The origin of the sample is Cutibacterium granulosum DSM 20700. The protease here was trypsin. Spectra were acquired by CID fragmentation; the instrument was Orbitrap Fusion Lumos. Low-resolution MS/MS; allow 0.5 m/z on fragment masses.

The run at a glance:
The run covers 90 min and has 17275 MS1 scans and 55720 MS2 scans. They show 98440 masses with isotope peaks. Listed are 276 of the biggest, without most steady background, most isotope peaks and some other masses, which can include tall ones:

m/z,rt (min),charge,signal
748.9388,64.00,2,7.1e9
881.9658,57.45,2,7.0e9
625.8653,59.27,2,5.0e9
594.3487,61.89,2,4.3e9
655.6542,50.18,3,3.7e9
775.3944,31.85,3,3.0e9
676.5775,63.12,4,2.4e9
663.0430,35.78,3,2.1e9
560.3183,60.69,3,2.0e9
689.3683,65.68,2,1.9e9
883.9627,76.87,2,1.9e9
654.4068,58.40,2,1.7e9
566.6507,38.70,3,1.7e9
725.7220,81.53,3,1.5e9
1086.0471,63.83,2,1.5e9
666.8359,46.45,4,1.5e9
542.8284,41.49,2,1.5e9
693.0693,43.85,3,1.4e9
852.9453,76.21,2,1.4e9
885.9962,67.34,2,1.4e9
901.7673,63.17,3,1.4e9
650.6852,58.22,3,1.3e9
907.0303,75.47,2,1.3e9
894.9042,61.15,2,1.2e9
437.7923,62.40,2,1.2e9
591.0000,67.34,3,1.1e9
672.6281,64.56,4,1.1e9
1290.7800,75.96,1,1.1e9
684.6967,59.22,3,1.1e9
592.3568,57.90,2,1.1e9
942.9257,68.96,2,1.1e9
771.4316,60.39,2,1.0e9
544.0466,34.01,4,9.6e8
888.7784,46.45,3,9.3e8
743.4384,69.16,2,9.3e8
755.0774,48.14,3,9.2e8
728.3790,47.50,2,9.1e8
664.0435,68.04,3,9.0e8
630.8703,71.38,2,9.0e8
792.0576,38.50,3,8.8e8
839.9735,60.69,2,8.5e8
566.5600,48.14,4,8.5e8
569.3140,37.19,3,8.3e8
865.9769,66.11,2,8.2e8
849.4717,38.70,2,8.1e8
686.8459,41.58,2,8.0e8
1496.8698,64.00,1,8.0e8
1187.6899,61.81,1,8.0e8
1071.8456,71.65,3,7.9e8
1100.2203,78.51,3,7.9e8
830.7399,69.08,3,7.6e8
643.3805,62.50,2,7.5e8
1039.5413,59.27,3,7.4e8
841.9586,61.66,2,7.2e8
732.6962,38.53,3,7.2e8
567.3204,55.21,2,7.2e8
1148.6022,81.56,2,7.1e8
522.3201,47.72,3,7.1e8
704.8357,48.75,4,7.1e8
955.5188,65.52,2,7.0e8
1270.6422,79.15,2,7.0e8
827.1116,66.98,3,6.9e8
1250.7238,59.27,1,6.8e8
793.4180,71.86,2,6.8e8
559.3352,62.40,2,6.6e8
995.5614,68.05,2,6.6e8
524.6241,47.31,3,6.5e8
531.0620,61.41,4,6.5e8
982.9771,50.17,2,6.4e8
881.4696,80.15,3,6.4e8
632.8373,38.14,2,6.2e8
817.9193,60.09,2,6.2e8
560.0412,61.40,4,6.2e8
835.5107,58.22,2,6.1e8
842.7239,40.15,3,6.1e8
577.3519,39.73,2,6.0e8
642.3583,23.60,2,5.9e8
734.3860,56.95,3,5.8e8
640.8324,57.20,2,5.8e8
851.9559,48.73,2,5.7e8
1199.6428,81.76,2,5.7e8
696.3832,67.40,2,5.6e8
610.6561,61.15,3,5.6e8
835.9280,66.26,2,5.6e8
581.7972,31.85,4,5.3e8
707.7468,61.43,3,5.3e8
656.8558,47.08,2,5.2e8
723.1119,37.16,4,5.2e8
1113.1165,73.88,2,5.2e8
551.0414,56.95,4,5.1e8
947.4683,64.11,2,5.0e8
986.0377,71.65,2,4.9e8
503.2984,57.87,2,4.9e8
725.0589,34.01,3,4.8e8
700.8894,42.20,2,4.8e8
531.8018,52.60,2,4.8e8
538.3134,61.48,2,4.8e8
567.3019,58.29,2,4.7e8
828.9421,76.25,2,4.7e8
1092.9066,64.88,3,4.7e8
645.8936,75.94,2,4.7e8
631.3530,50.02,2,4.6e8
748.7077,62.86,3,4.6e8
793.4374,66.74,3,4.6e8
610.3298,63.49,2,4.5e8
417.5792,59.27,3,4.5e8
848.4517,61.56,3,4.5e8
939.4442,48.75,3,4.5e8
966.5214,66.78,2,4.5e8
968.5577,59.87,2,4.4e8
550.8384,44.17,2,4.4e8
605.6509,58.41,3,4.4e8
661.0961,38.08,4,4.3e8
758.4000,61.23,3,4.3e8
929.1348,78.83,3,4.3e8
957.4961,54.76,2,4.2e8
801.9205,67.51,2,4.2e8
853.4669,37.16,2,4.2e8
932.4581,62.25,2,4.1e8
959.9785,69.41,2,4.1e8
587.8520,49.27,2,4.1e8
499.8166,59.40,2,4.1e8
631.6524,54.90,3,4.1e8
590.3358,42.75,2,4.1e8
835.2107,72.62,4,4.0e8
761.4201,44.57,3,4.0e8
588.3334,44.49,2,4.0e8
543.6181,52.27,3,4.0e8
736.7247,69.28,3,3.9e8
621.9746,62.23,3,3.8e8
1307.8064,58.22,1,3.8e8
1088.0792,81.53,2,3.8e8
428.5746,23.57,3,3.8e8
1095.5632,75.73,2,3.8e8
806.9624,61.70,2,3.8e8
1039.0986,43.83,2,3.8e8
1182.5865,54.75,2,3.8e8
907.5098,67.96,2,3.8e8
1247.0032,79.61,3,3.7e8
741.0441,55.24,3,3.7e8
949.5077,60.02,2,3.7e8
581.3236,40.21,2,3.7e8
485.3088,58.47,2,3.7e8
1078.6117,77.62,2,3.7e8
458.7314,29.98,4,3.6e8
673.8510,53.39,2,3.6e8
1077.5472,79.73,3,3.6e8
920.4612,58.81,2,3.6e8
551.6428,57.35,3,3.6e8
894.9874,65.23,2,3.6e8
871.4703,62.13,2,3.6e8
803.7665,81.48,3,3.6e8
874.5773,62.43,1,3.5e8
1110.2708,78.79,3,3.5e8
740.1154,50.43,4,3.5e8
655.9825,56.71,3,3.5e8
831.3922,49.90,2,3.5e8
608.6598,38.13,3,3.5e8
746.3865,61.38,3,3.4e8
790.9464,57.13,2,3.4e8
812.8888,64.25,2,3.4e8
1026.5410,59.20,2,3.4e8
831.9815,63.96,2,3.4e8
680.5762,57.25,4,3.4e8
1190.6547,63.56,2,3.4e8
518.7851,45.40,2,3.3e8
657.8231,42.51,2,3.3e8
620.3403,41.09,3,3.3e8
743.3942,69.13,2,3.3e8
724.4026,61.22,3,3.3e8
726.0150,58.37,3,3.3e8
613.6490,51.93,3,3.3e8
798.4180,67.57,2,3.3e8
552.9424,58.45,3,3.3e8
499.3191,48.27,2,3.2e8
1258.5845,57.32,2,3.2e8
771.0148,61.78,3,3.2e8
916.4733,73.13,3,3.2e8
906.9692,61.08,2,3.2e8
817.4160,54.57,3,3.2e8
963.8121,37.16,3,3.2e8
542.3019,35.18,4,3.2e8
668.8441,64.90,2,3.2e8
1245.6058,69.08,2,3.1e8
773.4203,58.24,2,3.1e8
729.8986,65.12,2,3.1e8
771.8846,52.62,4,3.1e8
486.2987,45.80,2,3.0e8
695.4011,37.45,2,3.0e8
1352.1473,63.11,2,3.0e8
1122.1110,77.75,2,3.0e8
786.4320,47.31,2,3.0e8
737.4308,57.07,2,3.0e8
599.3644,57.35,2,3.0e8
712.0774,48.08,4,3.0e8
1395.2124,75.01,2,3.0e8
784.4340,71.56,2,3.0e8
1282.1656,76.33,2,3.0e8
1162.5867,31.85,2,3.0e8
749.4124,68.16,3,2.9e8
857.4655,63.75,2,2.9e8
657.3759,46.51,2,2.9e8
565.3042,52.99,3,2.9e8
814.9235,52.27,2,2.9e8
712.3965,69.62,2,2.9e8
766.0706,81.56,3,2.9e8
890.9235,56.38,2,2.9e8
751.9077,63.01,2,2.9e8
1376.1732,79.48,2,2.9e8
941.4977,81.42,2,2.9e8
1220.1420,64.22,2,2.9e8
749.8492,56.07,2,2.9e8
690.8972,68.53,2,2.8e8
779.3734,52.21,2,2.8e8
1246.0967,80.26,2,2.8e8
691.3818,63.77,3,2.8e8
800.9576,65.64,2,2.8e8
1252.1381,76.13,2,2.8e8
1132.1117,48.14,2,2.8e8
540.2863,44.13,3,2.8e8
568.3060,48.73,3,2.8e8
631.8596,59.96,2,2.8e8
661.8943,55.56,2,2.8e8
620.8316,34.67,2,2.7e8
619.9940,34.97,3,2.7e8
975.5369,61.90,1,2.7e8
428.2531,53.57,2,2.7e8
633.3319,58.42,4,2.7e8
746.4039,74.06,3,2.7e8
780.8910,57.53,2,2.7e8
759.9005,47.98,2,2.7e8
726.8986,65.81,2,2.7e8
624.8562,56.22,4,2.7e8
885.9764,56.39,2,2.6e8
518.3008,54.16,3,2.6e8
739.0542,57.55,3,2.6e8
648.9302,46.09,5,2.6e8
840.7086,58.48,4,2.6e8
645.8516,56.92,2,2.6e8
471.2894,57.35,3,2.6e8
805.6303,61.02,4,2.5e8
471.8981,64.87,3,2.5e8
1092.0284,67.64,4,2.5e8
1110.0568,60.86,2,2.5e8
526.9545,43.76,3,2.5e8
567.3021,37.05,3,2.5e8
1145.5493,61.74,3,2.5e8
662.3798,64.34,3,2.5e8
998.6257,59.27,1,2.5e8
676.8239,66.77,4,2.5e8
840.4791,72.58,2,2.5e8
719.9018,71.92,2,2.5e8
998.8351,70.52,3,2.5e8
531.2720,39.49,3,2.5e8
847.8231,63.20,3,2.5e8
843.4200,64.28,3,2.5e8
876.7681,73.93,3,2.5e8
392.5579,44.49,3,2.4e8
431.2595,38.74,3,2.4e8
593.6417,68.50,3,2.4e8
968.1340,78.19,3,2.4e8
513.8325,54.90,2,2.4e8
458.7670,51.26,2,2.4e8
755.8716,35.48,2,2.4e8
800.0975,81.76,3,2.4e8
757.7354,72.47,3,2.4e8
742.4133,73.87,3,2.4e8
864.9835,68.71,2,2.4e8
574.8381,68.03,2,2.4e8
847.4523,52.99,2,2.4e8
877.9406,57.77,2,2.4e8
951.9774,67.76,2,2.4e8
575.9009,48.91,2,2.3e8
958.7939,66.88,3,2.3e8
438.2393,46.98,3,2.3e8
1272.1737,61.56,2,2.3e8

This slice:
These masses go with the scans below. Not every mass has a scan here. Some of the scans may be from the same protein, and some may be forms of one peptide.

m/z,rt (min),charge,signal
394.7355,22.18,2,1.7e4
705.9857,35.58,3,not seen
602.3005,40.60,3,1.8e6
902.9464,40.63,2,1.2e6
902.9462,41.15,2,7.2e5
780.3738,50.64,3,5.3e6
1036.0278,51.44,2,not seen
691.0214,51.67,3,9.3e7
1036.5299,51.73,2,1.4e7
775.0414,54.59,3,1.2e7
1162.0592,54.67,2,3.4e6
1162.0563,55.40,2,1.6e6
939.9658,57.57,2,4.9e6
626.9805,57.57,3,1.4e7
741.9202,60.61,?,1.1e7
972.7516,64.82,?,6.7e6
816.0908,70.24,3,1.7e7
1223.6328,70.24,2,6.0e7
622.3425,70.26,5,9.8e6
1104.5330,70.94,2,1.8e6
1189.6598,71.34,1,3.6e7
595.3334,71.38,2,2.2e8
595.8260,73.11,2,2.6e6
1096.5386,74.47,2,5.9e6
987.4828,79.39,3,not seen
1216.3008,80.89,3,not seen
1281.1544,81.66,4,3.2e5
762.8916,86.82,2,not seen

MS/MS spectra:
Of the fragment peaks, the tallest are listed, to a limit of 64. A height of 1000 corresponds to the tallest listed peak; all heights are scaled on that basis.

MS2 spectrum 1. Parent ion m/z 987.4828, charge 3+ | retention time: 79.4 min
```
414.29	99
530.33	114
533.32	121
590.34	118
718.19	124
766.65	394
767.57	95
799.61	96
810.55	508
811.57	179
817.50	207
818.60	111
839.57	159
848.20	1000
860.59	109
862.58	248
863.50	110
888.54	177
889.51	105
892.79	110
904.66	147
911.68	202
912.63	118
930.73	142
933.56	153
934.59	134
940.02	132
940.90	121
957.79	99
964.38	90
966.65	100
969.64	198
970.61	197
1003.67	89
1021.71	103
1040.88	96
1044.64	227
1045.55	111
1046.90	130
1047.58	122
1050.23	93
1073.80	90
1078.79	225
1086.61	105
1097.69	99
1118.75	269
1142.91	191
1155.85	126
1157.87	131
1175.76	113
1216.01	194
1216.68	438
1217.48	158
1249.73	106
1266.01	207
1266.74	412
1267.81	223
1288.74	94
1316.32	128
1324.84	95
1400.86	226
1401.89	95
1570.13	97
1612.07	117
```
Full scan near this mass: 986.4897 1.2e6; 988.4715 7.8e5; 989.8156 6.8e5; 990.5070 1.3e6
Annotation:
966.65,y9
533.32,y10^2+
718.19,y13^2+
766.65,y14^2+
848.20,y15^2+
904.66,y16^2+
1021.71,y18^2+
1078.79,y19^2+
1142.91,y20^2+
1216.01,y21^2+
1266.01,y22^2+
911.68,y24^3+
530.33,b5
1266.74,b11
1047.58,y10-H2O
1267.81,b11 13C
Best candidate: DIAMVFQNYALYPHMTVADNMGFALK, very likely

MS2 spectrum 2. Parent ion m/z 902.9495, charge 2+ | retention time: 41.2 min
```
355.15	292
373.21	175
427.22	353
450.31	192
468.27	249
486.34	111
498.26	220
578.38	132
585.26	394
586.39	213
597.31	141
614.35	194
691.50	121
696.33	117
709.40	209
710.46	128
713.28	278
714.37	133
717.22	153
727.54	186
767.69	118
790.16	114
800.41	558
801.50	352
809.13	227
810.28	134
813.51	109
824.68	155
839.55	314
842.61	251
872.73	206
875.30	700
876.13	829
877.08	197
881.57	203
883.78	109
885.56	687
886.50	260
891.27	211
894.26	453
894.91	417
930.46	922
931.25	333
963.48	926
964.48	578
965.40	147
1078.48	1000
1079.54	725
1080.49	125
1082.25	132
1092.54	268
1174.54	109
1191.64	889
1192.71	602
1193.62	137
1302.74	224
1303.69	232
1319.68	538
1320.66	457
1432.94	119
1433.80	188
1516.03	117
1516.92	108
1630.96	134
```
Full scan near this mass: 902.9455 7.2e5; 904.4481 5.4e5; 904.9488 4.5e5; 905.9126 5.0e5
Annotation:
427.22,y3
498.26,y4
585.26,y5
713.28,y6
800.41,y7
963.48,y8
1078.48,y9
1191.64,y10
1319.68,y11
809.13,y14^2+
373.21,b4
486.34,b5
614.35,b6
727.54,b7
842.61,b8
1092.54,b10
696.33,y6-NH3
1174.54,y10-NH3
355.15,b4-H2O
468.27,b5-H2O
597.31,b6-NH3
709.40,b7-H2O
894.26,precursor-H2O^2+
714.37,y6 13C
801.50,y7 13C
964.48,y8 13C
1079.54,y9 13C
1192.71,y10 13C
1320.66,y11 13C
Best candidate: STLALQLDYSQSAHDR, near certain

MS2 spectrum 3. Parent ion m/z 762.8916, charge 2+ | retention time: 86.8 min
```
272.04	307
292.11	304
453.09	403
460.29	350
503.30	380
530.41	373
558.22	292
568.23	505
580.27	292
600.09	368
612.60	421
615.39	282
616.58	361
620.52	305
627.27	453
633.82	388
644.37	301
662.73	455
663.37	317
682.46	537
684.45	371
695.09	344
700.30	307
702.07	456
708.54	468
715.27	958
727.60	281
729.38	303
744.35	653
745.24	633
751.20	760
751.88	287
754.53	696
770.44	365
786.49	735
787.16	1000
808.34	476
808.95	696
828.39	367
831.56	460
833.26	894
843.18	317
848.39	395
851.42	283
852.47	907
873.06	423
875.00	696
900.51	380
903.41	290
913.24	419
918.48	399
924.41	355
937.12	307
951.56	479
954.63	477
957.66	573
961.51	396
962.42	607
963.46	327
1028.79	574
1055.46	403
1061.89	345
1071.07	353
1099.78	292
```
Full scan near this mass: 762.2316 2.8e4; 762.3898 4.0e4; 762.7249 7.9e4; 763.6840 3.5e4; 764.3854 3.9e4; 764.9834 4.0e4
Annotation: -
Best candidate: unidentified

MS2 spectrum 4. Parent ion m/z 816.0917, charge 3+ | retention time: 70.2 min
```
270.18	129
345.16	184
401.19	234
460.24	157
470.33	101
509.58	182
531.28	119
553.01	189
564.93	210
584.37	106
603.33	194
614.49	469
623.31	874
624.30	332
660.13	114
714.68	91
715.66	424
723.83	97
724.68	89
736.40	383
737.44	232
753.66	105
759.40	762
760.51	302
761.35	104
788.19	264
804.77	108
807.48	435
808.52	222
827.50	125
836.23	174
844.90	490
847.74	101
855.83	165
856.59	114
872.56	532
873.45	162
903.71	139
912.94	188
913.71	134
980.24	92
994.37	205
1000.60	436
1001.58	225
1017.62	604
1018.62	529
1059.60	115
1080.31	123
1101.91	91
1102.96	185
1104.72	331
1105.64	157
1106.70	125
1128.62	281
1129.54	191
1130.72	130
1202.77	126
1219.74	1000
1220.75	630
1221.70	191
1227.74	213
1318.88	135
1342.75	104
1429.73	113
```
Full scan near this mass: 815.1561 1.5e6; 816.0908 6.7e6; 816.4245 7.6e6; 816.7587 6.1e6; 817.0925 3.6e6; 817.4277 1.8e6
Annotation:
345.16,y3
460.24,y4
623.31,y5
736.40,y6
807.48,y7
1017.62,y9
509.58,y9^2+
1104.72,y10
553.01,y10^2+
1219.74,y11
1318.88,y12
660.13,y12^2+
723.83,y13^2+
788.19,y14^2+
844.90,y15^2+
980.24,y18^2+
270.18,b3
401.19,b4
603.33,b6
759.40,b8
872.56,b9
1000.60,b10
1128.62,b11
564.93,b11^2+
1227.74,b12
614.49,b12^2+
1342.75,b13
1429.73,b14
715.66,b14^2+
994.37,b19^2+
470.33,b5-H2O
903.71,b18-H2O^2+
624.30,y5 13C
737.44,y6 13C
760.51,b8 13C
808.52,y7 13C
873.45,b9 13C
1001.58,b10 13C
1105.64,y10 13C
1129.54,b11 13C
1220.75,y11 13C
Best candidate: VAVMSDGVLQQVDSPLALYDTPK, near certain

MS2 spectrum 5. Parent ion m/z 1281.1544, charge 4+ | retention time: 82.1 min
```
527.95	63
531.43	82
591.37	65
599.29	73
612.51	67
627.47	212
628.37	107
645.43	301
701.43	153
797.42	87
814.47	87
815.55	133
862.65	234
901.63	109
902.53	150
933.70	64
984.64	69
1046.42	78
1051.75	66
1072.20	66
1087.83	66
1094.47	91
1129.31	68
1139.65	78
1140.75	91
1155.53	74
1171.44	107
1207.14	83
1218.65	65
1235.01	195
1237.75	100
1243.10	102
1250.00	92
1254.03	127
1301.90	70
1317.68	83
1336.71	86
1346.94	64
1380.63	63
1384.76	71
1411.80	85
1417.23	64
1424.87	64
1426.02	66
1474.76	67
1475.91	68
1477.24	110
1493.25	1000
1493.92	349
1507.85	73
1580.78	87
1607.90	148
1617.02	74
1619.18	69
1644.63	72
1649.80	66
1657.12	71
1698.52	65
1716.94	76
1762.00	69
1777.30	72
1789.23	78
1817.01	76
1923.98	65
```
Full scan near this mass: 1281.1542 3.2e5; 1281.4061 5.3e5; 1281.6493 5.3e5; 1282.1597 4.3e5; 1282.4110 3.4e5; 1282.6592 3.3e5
Annotation: -
Best candidate: unknown

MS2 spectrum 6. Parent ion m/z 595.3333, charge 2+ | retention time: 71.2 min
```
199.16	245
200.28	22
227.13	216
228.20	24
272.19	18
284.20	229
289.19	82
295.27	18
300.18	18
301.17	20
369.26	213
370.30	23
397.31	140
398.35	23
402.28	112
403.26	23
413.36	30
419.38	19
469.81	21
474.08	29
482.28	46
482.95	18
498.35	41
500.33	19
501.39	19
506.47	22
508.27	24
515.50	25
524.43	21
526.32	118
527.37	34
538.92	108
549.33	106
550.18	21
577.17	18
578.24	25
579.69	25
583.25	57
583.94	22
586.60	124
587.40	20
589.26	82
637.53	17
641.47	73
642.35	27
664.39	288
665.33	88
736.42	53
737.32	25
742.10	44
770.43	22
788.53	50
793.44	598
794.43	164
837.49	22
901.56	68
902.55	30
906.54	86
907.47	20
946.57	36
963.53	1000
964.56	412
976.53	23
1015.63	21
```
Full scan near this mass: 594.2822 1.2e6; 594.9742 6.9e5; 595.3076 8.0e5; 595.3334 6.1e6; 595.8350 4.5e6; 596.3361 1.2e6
Annotation:
289.19,y2
402.28,y3
549.33,y4
664.39,y5
793.44,y6
906.54,y7
963.53,y8
482.28,y8^2+
538.92,y9^2+
227.13,b2
284.20,b3
397.31,b4
526.32,b5
641.47,b6
788.53,b7
901.56,b8
1015.63,b9
946.57,y8-NH3
508.27,b5-H2O
770.43,b7-H2O
199.16,a2
369.26,a4
498.35,a5
586.60,precursor-H2O^2+
398.35,b4 13C
403.26,y3 13C
527.37,b5 13C
550.18,y4 13C
642.35,b6 13C
665.33,y5 13C
794.43,y6 13C
902.55,b8 13C
907.47,y7 13C
964.56,y8 13C
Best candidate: LLGLEDFLNR, near certain

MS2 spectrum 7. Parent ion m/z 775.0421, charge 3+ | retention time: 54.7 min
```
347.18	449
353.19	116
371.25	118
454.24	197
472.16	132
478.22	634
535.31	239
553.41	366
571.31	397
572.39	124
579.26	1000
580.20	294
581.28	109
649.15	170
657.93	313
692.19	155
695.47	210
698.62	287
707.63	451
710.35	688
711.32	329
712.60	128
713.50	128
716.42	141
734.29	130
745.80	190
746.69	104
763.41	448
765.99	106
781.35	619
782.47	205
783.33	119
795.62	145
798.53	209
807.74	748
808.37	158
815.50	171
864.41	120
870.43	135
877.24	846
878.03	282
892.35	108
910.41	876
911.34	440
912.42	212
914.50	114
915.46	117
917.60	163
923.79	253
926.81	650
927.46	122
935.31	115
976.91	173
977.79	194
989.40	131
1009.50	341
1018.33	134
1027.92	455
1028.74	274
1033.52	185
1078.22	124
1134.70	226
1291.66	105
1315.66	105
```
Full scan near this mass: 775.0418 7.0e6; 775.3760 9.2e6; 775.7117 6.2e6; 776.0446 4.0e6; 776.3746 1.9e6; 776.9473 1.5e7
Annotation:
347.18,y3
478.22,y4
579.26,y5
710.35,y6
781.35,y7
910.41,y8
1009.50,y9
695.47,y12^2+
745.80,y13^2+
795.62,y14^2+
877.24,y15^2+
926.81,y16^2+
976.91,y17^2+
1027.92,y18^2+
371.25,b4
571.31,b6
734.29,b7
657.93,b12^2+
707.63,b13^2+
807.74,b15^2+
923.79,b17^2+
892.35,y8-H2O
353.19,b4-H2O
454.24,b5-H2O
716.42,b7-H2O
815.50,b8-H2O
698.62,b13-H2O^2+
798.53,b15-H2O^2+
914.50,b17-H2O^2+
572.39,b6 13C
580.20,y5 13C
711.32,y6 13C
782.47,y7 13C
911.34,y8 13C
Best candidate: LGVTTVYVTHDQVEAMTMGDR, near certain

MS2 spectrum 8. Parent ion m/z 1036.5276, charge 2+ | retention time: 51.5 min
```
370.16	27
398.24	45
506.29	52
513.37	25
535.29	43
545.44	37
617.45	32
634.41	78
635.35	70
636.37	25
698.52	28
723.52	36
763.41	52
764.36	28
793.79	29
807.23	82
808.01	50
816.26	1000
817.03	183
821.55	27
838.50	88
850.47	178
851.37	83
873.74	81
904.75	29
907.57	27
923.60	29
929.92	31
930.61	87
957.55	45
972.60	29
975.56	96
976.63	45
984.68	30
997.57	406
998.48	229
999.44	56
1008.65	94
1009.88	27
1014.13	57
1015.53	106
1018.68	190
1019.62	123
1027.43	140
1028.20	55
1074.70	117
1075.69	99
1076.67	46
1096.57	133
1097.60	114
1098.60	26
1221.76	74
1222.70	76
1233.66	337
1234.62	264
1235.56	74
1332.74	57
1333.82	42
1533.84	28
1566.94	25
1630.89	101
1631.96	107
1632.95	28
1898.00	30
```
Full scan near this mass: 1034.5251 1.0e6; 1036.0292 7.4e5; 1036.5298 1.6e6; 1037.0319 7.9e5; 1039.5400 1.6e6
Annotation:
506.29,y4
635.35,y5
763.41,y6
850.47,y7
997.57,y8
1096.57,y9
1233.66,y10
1332.74,y11
1533.84,y13
1630.89,y14
816.26,y14^2+
873.74,y15^2+
929.92,y16^2+
838.50,b8
975.56,b9
1074.70,b10
1221.76,b11
807.23,y14-H2O^2+
821.55,b8-NH3
957.55,b9-H2O
1027.43,precursor-H2O^2+
636.37,y5 13C
764.36,y6 13C
851.37,y7 13C
976.63,b9 13C
998.48,y8 13C
1075.69,b10 13C
1097.60,y9 13C
1234.62,y10 13C
1333.82,y11 13C
1631.96,y14 13C
Best candidate: LVIDPSNVHVFSQETTER as its M+1 isotope, very likely

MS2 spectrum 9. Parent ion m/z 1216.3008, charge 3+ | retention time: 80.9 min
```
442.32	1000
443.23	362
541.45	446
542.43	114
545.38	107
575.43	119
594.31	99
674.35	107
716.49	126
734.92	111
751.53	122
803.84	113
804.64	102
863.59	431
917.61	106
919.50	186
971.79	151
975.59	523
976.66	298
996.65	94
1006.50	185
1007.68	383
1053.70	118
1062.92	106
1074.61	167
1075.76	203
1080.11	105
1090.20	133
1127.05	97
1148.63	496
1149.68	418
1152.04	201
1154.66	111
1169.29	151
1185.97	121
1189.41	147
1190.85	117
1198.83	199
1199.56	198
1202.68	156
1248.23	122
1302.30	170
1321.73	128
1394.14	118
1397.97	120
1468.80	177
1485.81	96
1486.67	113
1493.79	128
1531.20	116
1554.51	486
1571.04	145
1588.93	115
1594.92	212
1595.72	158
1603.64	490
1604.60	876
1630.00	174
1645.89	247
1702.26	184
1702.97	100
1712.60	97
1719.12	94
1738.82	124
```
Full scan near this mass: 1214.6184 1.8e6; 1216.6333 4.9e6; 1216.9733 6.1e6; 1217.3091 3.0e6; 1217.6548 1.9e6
Annotation:
442.32,y4
541.45,y5
975.59,y9
1074.61,y10
1202.68,y11
1630.00,y16
545.38,b5
919.50,b9
1006.50,b10
1645.89,b16
1603.64,b32^2+
443.23,y4 13C
542.43,y5 13C
976.66,y9 13C
Best candidate: NLFVAGFIGSPAMNLIDGTVVDGGVQVGDYVVPVAR, very likely

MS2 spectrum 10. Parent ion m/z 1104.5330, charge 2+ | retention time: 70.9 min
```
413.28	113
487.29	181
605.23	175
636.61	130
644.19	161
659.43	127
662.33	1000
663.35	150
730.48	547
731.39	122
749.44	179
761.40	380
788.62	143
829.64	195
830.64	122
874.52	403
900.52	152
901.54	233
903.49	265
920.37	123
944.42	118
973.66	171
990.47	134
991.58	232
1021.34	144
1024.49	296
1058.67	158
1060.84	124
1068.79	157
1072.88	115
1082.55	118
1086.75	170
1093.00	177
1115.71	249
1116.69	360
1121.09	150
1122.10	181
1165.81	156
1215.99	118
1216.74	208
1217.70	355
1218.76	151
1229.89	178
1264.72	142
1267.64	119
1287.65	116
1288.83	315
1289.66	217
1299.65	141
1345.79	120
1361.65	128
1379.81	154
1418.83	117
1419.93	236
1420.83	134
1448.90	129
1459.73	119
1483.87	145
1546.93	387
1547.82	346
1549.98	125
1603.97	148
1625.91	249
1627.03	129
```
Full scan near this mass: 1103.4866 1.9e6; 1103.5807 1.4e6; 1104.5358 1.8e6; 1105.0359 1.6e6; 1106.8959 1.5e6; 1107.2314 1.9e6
Annotation:
605.23,y6
662.33,y7
761.40,y8
874.52,y9
973.66,y10
487.29,y10^2+
1267.64,y12
1625.91,y16
1546.93,b14
1603.97,b15
1217.70,b11-H2O
663.35,y7 13C
1218.76,b11-H2O 13C
1547.82,b14 13C
1627.03,y16 13C
Best candidate: LNLEIGDGEFM(ox)VLVGPSGC(cam)GK, very likely

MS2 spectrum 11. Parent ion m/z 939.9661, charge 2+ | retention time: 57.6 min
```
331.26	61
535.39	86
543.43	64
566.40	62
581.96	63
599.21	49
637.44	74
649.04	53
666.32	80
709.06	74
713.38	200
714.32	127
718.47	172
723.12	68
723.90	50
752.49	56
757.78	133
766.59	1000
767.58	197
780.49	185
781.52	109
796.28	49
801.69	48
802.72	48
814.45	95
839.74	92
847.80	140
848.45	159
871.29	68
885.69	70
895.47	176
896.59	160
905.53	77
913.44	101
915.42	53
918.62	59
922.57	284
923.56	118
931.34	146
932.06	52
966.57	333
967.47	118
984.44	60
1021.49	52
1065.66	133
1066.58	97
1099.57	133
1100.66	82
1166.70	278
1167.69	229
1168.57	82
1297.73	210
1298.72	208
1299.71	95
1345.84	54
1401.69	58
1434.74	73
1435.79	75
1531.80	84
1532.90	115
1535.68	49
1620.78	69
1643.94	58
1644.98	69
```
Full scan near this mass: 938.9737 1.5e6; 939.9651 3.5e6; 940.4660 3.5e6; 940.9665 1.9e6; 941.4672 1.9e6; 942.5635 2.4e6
Annotation:
331.26,y3
535.39,y5
666.32,y6
780.49,y7
966.57,y9
1065.66,y10
1166.70,y11
1297.73,y12
1434.74,y13
1531.80,y14
766.59,y14^2+
713.38,b6
814.45,b7
913.44,b8
984.44,b9
1099.57,b10
1401.69,b13
709.06,y13-H2O^2+
895.47,y8 or b8-H2O
931.34,precursor-H2O^2+
781.52,y7 13C
967.47,y9 13C
1066.58,y10 13C
1100.66,b10 13C
1167.69,y11 13C
1298.72,y12 13C
1435.79,y13 13C
Best candidate: ALYPHMTVADNMGFALK, near certain

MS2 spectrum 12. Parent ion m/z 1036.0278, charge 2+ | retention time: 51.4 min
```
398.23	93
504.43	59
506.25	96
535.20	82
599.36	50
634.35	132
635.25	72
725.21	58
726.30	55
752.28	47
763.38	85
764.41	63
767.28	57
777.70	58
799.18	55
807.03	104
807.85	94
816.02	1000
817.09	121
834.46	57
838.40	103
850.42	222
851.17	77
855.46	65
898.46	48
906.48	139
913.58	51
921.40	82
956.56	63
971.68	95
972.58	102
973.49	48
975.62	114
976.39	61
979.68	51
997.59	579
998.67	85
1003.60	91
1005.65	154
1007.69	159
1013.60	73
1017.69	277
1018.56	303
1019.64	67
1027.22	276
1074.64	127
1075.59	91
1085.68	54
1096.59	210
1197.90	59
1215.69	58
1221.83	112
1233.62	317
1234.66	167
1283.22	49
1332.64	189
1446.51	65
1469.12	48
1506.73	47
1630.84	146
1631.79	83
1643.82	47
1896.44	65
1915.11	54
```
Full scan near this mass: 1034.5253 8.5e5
Annotation:
506.25,y4
763.38,y6
850.42,y7
997.59,y8
1096.59,y9
1233.62,y10
1332.64,y11
1630.84,y14
816.02,y14^2+
838.40,b8
975.62,b9
1074.64,b10
1221.83,b11
1215.69,y10-H2O
807.03,y14-H2O^2+
1027.22,precursor-H2O^2+
998.67,y8 13C
1075.59,b10 13C
1234.66,y10 13C
1631.79,y14 13C
Best candidate: LVIDPSNVHVFSQETTER, near certain

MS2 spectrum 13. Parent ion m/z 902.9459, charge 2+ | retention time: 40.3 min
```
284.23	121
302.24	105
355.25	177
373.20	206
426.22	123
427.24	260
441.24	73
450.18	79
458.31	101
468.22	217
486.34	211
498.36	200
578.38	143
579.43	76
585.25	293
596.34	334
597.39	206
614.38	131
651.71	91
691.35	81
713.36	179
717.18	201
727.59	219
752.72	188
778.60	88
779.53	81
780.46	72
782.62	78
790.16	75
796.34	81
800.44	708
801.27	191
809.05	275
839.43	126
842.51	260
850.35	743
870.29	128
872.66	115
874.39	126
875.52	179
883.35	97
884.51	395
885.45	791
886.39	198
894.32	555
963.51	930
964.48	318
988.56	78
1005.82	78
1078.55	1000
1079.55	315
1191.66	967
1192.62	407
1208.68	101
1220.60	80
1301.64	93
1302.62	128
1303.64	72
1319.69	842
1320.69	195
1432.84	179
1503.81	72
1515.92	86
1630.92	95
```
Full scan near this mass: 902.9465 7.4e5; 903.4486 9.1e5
The same precursor as scan 2. Recurring here: that scan's y5, y6, y7, y8, y9, y10, y11 and y14^2+.
Annotation:
427.24,y3
498.36,y4
585.25,y5
713.36,y6
800.44,y7
963.51,y8
1078.55,y9
1191.66,y10
1319.69,y11
1432.84,y12
717.18,y12^2+
1503.81,y13
752.72,y13^2+
809.05,y14^2+
302.24,b3
373.20,b4
486.34,b5
614.38,b6
727.59,b7
842.51,b8
1220.60,b11
1515.92,b14
1630.92,b15
782.62,y7-H2O
1301.64,y11-H2O
1302.62,y11-NH3
284.23,b3-H2O
355.25,b4-H2O
468.22,b5-H2O
988.56,b9-NH3
458.31,a5
596.34,y10^2+ or b6-H2O
894.32,precursor-H2O^2+
801.27,y7 13C
964.48,y8 13C
1079.55,y9 13C
1192.62,y10 13C
1303.64,y11-NH3 13C
1320.69,y11 13C
Best candidate: STLALQLDYSQSAHDR, near certain

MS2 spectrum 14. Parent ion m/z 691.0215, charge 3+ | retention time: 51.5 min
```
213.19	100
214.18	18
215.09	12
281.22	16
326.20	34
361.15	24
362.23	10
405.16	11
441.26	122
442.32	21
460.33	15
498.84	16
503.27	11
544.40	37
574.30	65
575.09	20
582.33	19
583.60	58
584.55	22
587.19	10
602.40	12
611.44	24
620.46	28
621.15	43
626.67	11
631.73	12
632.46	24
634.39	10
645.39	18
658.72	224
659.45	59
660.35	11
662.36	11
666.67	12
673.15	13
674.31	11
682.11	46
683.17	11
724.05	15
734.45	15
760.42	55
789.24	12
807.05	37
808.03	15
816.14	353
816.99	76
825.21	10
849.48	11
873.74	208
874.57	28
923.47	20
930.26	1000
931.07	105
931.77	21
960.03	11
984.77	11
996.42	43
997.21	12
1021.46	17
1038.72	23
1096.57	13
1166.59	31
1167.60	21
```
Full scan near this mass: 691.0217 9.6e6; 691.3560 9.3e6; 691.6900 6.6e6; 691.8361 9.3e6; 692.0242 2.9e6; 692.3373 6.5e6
Annotation:
816.14,y14^2+
544.40,y14^3+
873.74,y15^2+
930.26,y16^2+
620.46,y16^3+
213.19,b2
326.20,b3
441.26,b4
611.44,b11^2+
658.72,y11-NH3^2+
807.05,y14-H2O^2+
442.32,b4 13C
Best candidate: LVIDPSNVHVFSQETTER, near certain

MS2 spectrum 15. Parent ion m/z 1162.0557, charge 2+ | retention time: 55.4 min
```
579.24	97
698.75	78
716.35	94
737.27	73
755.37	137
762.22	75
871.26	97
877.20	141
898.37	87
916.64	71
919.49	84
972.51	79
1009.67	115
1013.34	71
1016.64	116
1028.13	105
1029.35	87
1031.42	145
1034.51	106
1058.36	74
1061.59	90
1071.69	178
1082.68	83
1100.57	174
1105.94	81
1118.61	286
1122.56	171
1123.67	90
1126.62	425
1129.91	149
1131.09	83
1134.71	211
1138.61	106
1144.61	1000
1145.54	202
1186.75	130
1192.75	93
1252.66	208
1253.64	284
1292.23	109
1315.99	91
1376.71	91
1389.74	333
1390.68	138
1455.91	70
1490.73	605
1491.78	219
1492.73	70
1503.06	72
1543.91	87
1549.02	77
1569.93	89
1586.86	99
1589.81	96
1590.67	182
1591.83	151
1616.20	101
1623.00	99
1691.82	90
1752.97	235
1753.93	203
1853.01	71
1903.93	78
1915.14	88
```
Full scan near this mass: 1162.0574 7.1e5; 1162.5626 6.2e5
The same neutral mass as scan 7, at another charge. The peaks in common include that scan's y5, y9 and y15^2+.
Annotation:
579.24,y5
1009.67,y9
1252.66,y11
1389.74,y12
1490.73,y13
1589.81,y14
1752.97,y15
877.20,y15^2+
1071.69,b10
1186.75,b11
916.64,b9-H2O
1390.68,y12 13C
1491.78,y13 13C
1753.93,y15 13C
Best candidate: LGVTTVYVTHDQVEAMTMGDR, very likely

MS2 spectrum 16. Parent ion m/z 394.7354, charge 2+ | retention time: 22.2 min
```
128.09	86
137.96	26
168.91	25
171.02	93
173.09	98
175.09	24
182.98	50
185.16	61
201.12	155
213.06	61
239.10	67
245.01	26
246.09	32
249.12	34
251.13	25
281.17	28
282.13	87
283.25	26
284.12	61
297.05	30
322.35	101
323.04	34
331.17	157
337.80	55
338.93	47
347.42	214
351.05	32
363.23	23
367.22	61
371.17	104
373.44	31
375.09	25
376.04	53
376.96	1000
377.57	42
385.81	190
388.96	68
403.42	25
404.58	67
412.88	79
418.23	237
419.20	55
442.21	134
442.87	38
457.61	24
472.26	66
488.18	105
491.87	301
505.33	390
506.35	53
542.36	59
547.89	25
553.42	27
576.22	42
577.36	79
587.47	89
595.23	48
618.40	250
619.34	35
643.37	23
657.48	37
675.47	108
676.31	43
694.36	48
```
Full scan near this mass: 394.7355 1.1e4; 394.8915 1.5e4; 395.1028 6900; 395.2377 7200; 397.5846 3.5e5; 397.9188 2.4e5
Annotation:
175.09,y1
246.09,y2
347.42,y3
418.23,y4
505.33,y5
618.40,y6
675.47,y7
171.02,b2
284.12,b3
371.17,b4
442.21,b5
488.18,y5-NH3
657.48,y7-H2O
385.81,precursor-H2O^2+
419.20,y4 13C
506.35,y5 13C
619.34,y6 13C
676.31,y7 13C
Best candidate: IGLSATAR, near certain

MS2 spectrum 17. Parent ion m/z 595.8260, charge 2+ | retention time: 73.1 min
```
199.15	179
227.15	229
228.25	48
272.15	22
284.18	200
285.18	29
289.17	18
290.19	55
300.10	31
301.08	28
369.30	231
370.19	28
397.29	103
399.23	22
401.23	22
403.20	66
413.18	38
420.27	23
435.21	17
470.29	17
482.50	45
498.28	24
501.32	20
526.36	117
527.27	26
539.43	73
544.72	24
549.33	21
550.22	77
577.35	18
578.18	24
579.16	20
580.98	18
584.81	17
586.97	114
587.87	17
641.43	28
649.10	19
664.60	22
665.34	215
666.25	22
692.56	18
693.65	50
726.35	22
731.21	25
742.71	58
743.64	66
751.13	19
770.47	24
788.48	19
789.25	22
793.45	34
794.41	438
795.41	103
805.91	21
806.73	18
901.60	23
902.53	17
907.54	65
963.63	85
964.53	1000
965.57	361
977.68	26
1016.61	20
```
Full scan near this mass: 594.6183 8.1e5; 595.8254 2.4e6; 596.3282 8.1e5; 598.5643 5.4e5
Relative to scan 6, the neutral mass is about 0.99 Da heavier. Shared peaks include scan 6's b2, b3, b4, b5, b6 and b8.
Annotation:
290.19,y2
403.20,y3
550.22,y4
665.34,y5
794.41,y6
907.54,y7
964.53,y8
539.43,y9^2+
227.15,b2
284.18,b3
397.29,b4
526.36,b5
641.43,b6
901.60,b8
1016.61,b9
272.15,y2-H2O
770.47,b7-H2O
199.15,a2
369.30,a4
586.97,precursor-H2O^2+
527.27,b5 13C
666.25,y5 13C
795.41,y6 13C
902.53,b8 13C
965.57,y8 13C
Best candidate: LLGLEDFLN(deam)R, very likely

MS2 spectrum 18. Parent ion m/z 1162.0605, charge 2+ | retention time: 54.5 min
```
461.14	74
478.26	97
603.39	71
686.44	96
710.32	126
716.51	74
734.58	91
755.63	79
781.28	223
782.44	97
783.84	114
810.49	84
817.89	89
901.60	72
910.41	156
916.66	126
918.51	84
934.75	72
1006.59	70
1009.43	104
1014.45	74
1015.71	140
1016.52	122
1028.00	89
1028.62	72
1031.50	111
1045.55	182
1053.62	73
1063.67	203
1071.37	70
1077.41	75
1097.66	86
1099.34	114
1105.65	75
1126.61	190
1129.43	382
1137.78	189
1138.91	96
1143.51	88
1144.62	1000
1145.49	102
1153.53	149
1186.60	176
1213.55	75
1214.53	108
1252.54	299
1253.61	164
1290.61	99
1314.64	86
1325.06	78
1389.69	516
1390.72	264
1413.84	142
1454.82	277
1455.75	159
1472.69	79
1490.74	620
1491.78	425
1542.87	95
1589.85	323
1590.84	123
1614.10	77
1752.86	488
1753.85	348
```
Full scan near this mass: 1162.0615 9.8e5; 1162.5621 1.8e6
The same neutral mass as scan 7, at another charge and at about the same time. Recurring here: scan 7's b7, y4, y6, y7, y8 and y9.
Annotation:
478.26,y4
710.32,y6
781.28,y7
910.41,y8
1009.43,y9
1137.78,y10
1252.54,y11
1389.69,y12
1490.74,y13
1589.85,y14
1752.86,y15
1077.41,y19^2+
1105.65,y20^2+
734.58,b7
934.75,b9
1186.60,b11
1314.64,b12
1413.84,b13
1542.87,b14
1614.10,b15
461.14,y4-NH3
1472.69,y13-H2O
716.51,b7-H2O
916.66,b9-H2O
1053.62,b10-H2O
782.44,y7 13C
1138.91,y10 13C
1253.61,y11 13C
1390.72,y12 13C
1491.78,y13 13C
1590.84,y14 13C
1753.85,y15 13C
Best candidate: LGVTTVYVTHDQVEAMTMGDR, near certain

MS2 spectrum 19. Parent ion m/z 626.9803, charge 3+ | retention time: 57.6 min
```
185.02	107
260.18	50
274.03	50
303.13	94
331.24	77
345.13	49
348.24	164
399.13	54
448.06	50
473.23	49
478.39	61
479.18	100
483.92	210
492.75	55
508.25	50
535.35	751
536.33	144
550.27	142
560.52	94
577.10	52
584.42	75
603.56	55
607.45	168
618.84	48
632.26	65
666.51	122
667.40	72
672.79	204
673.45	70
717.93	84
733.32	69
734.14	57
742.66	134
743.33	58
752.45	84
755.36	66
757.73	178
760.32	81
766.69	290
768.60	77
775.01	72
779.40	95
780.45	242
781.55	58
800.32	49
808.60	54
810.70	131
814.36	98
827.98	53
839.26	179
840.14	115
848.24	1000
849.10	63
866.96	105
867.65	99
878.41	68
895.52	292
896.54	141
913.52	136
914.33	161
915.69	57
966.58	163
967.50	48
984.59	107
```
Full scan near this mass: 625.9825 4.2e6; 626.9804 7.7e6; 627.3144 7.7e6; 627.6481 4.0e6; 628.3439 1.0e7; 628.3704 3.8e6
The same neutral mass as scan 11, at another charge and at about the same time. Shared peaks include that scan's b7, b8, b9, y3, y5, y6, y7 and y14^2+.
Annotation:
260.18,y2
331.24,y3
478.39,y4
535.35,y5
666.51,y6
780.45,y7
895.52,y8
717.93,y13^2+
479.18,y13^3+
766.69,y14^2+
848.24,y15^2+
348.24,b3
814.36,b7
913.52,b8
984.59,b9
492.75,b9^2+
550.27,b10^2+
607.45,b11^2+
672.79,b12^2+
775.01,b14^2+
810.70,b15^2+
866.96,b16^2+
878.41,y8-NH3
483.92,y9^2+ or b9-H2O^2+
966.58,y9 or b9-H2O
536.33,y5 13C
781.55,y7 13C
896.54,y8 13C
Best candidate: ALYPHMTVADNMGFALK, near certain

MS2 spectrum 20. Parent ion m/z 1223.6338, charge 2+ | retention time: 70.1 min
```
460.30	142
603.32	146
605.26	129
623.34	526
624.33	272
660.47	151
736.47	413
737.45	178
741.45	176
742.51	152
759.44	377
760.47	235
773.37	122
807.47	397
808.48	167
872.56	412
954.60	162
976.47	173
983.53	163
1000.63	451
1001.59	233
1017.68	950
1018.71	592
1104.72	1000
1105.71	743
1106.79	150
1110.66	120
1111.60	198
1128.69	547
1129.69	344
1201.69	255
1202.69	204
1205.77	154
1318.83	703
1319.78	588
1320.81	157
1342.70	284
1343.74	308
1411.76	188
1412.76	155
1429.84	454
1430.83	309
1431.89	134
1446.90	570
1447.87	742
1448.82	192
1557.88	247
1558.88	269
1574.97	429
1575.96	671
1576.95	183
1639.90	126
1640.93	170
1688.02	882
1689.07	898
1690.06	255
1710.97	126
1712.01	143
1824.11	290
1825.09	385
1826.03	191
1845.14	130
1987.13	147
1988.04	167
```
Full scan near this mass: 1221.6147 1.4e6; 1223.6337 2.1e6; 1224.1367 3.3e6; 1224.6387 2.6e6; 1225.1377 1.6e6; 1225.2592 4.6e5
Same neutral mass as scan 4, in a different charge state and at about the same time. Recurring here: that scan's b14, y4, y5, y6, y7, y9, y10 and y12.
Annotation:
460.30,y4
623.34,y5
736.47,y6
807.47,y7
1017.68,y9
1104.72,y10
1318.83,y12
1446.90,y13
1574.97,y14
1688.02,y15
603.32,b6
660.47,b7
759.44,b8
872.56,b9
1000.63,b10
1128.69,b11
1342.70,b13
1429.84,b14
1639.90,b16
1710.97,b17
1824.11,b18
1987.13,b19
1201.69,y11-H2O
1557.88,y14-NH3
741.45,b8-H2O
983.53,b10-NH3
1110.66,b11-H2O
1111.60,b11-NH3
1411.76,b14-H2O
624.33,y5 13C
737.45,y6 13C
760.47,b8 13C
808.48,y7 13C
1001.59,b10 13C
1018.71,y9 13C
1105.71,y10 13C
1129.69,b11 13C
1319.78,y12 13C
1430.83,b14 13C
1558.88,y14-NH3 13C
1689.07,y15 13C
1712.01,b17 13C
1825.09,b18 13C
1988.04,b19 13C
Best candidate: VAVMSDGVLQQVDSPLALYDTPK, near certain

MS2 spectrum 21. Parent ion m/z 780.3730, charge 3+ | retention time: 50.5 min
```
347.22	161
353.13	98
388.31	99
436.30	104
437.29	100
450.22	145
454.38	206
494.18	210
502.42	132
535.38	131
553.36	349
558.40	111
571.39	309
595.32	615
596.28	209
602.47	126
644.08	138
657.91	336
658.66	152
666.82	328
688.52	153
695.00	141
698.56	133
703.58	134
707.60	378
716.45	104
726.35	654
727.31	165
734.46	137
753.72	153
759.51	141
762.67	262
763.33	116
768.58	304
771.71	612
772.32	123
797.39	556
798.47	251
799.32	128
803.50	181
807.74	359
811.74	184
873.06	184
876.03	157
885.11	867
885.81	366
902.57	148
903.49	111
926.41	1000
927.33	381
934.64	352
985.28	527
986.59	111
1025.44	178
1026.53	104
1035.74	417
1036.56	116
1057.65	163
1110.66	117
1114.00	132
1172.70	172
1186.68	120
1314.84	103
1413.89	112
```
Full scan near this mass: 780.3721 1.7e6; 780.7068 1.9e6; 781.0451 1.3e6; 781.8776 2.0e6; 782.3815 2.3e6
Relative to scan 18, the neutral mass is about 15.99 Da heavier. Shared peaks include that scan's b7, b11, b12 and b13. Moved by the same mass: scan 18's y4 to 494.18, y6 to 726.35, y7 to 797.39, y8 to 926.41, y9 to 1025.44.
Annotation:
347.22,y3
494.18,y4
595.32,y5
726.35,y6
797.39,y7
926.41,y8
1025.44,y9
703.58,y12^2+
753.72,y13^2+
803.50,y14^2+
885.11,y15^2+
985.28,y17^2+
1035.74,y18^2+
1114.00,y20^2+
571.39,b6
734.46,b7
1186.68,b11
1314.84,b12
657.91,b12^2+
1413.89,b13
707.60,b13^2+
771.71,b14^2+
807.74,b15^2+
873.06,b16^2+
876.03,y15-H2O^2+
454.38,b5-H2O
553.36,b6-H2O
716.45,b7-H2O
698.56,b13-H2O^2+
934.64,y16^2+ or b9
596.28,y5 13C
727.31,y6 13C
798.47,y7 13C
927.33,y8 13C
1026.53,y9 13C
Best candidate: LGVTTVYVTHDQVEAMTM(ox)GDR, near certain

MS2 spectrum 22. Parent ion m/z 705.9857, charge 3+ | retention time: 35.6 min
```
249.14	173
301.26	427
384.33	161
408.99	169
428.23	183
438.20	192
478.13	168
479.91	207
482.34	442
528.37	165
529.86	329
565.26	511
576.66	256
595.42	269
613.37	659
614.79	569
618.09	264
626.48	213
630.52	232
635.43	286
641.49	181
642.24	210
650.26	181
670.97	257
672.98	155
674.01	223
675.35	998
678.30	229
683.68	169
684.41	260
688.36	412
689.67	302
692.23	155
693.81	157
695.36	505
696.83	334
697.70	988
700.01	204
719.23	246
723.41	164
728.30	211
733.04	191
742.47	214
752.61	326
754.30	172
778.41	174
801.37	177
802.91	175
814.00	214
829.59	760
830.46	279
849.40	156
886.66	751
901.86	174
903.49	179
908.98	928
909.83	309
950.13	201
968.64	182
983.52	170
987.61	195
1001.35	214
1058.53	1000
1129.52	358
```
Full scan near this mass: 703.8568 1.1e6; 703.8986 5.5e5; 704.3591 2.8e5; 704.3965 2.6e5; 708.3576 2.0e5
Annotation: -
Best candidate: unknown

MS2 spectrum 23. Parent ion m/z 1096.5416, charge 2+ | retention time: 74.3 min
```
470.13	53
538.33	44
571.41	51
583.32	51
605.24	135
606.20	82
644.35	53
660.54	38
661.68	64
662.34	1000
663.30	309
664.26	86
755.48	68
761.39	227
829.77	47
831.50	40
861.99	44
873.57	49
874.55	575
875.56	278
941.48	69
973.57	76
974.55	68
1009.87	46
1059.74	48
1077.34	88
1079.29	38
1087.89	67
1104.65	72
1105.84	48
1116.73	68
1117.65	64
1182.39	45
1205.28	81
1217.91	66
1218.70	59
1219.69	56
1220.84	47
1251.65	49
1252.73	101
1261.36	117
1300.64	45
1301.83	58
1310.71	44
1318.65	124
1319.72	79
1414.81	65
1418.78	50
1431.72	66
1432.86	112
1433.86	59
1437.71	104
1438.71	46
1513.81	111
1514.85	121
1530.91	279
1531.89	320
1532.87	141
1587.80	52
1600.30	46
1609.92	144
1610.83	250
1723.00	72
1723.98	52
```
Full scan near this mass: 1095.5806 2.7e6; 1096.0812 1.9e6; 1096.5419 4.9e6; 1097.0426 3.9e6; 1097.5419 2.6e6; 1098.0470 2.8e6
Against scan 10, this peptide measures about 15.98 Da lighter. Shared peaks include that scan's y6, y7, y8, y9 and y10. Shifted by that mass: scan 10's b14 to 1530.91, b15 to 1587.80, y12 to 1251.65, y16 to 1609.92.
Annotation:
605.24,y6
662.34,y7
761.39,y8
874.55,y9
973.57,y10
1104.65,y11
1251.65,y12
1437.71,y14
1609.92,y16
1723.00,y17
861.99,y17^2+
583.32,b5
755.48,b7
941.48,b9
1318.65,b12
1431.72,b13
1530.91,b14
1587.80,b15
644.35,y7-H2O
1300.64,b12-H2O
1414.81,b13-NH3
1513.81,b14-NH3
663.30,y7 13C
875.56,y9 13C
1105.84,y11 13C
1319.72,b12 13C
1438.71,y14 13C
1514.85,b14-NH3 13C
1531.89,b14 13C
1723.98,y17 13C
Best candidate: LNLEIGDGEFMVLVGPSGC(cam)GK, near certain

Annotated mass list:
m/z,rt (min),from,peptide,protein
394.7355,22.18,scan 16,IGLSATAR,Thymidine kinase (A0A9X5LSN7)
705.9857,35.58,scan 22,no label,-
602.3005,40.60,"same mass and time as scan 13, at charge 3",STLALQLDYSQSAHDR,Thymidine kinase (A0A9X5LSN7)
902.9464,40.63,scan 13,STLALQLDYSQSAHDR,Thymidine kinase (A0A9X5LSN7)
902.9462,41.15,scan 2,STLALQLDYSQSAHDR,Thymidine kinase (A0A9X5LSN7)
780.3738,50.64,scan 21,LGVTTVYVTHDQVEAMTM(ox)GDR,Sn-glycerol-3-phosphate ABC transporter ATP-binding protein (A0A9X5LT09)
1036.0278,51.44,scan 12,LVIDPSNVHVFSQETTER,Sn-glycerol-3-phosphate ABC transporter ATP-binding protein (A0A9X5LT09)
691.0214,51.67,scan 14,LVIDPSNVHVFSQETTER,Sn-glycerol-3-phosphate ABC transporter ATP-binding protein (A0A9X5LT09)
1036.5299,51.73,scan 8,LVIDPSNVHVFSQETTER as its M+1 isotope,Sn-glycerol-3-phosphate ABC transporter ATP-binding protein (A0A9X5LT09)
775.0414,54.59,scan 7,LGVTTVYVTHDQVEAMTMGDR,Sn-glycerol-3-phosphate ABC transporter ATP-binding protein (A0A9X5LT09)
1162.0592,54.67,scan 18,LGVTTVYVTHDQVEAMTMGDR,Sn-glycerol-3-phosphate ABC transporter ATP-binding protein (A0A9X5LT09)
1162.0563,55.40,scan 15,LGVTTVYVTHDQVEAMTMGDR,Sn-glycerol-3-phosphate ABC transporter ATP-binding protein (A0A9X5LT09)
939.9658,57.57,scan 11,ALYPHMTVADNMGFALK,Sn-glycerol-3-phosphate ABC transporter ATP-binding protein (A0A9X5LT09)
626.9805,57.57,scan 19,ALYPHMTVADNMGFALK,Sn-glycerol-3-phosphate ABC transporter ATP-binding protein (A0A9X5LT09)
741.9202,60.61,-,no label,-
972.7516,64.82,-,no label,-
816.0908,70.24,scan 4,VAVMSDGVLQQVDSPLALYDTPK,Sn-glycerol-3-phosphate ABC transporter ATP-binding protein (A0A9X5LT09)
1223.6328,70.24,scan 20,VAVMSDGVLQQVDSPLALYDTPK,Sn-glycerol-3-phosphate ABC transporter ATP-binding protein (A0A9X5LT09)
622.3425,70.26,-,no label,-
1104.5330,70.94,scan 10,LNLEIGDGEFM(ox)VLVGPSGC(cam)GK,Sn-glycerol-3-phosphate ABC transporter ATP-binding protein (A0A9X5LT09)
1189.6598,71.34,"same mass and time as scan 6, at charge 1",LLGLEDFLNR,Sn-glycerol-3-phosphate ABC transporter ATP-binding protein (A0A9X5LT09)
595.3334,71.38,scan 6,LLGLEDFLNR,Sn-glycerol-3-phosphate ABC transporter ATP-binding protein (A0A9X5LT09)
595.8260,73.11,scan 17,LLGLEDFLN(deam)R,Sn-glycerol-3-phosphate ABC transporter ATP-binding protein (A0A9X5LT09)
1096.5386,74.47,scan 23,LNLEIGDGEFMVLVGPSGC(cam)GK,Sn-glycerol-3-phosphate ABC transporter ATP-binding protein (A0A9X5LT09)
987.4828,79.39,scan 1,DIAMVFQNYALYPHMTVADNMGFALK,Sn-glycerol-3-phosphate ABC transporter ATP-binding protein (A0A9X5LT09)
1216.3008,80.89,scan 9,NLFVAGFIGSPAMNLIDGTVVDGGVQVGDYVVPVAR,Sn-glycerol-3-phosphate ABC transporter ATP-binding protein (A0A9X5LT09)
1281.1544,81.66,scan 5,no label,-
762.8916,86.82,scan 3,no label,-

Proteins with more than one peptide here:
- Scans 1, 4, 6, 7, 8, 9, 10, 11, 12, 14, 15, 17, 18, 19, 20, 21 and 23: 8 peptides of Sn-glycerol-3-phosphate ABC transporter ATP-binding protein (L860_07425, A0A9X5LT09). These scans cover residues 24-44, 78-103, 122-131, 185-264 and 345-362 of its 364 residues.
- Scans 2, 13 and 16: 2 peptides of Thymidine kinase (L860_04765, A0A9X5LSN7). These scans cover residues 16-31 and 97-104 of its 259 residues.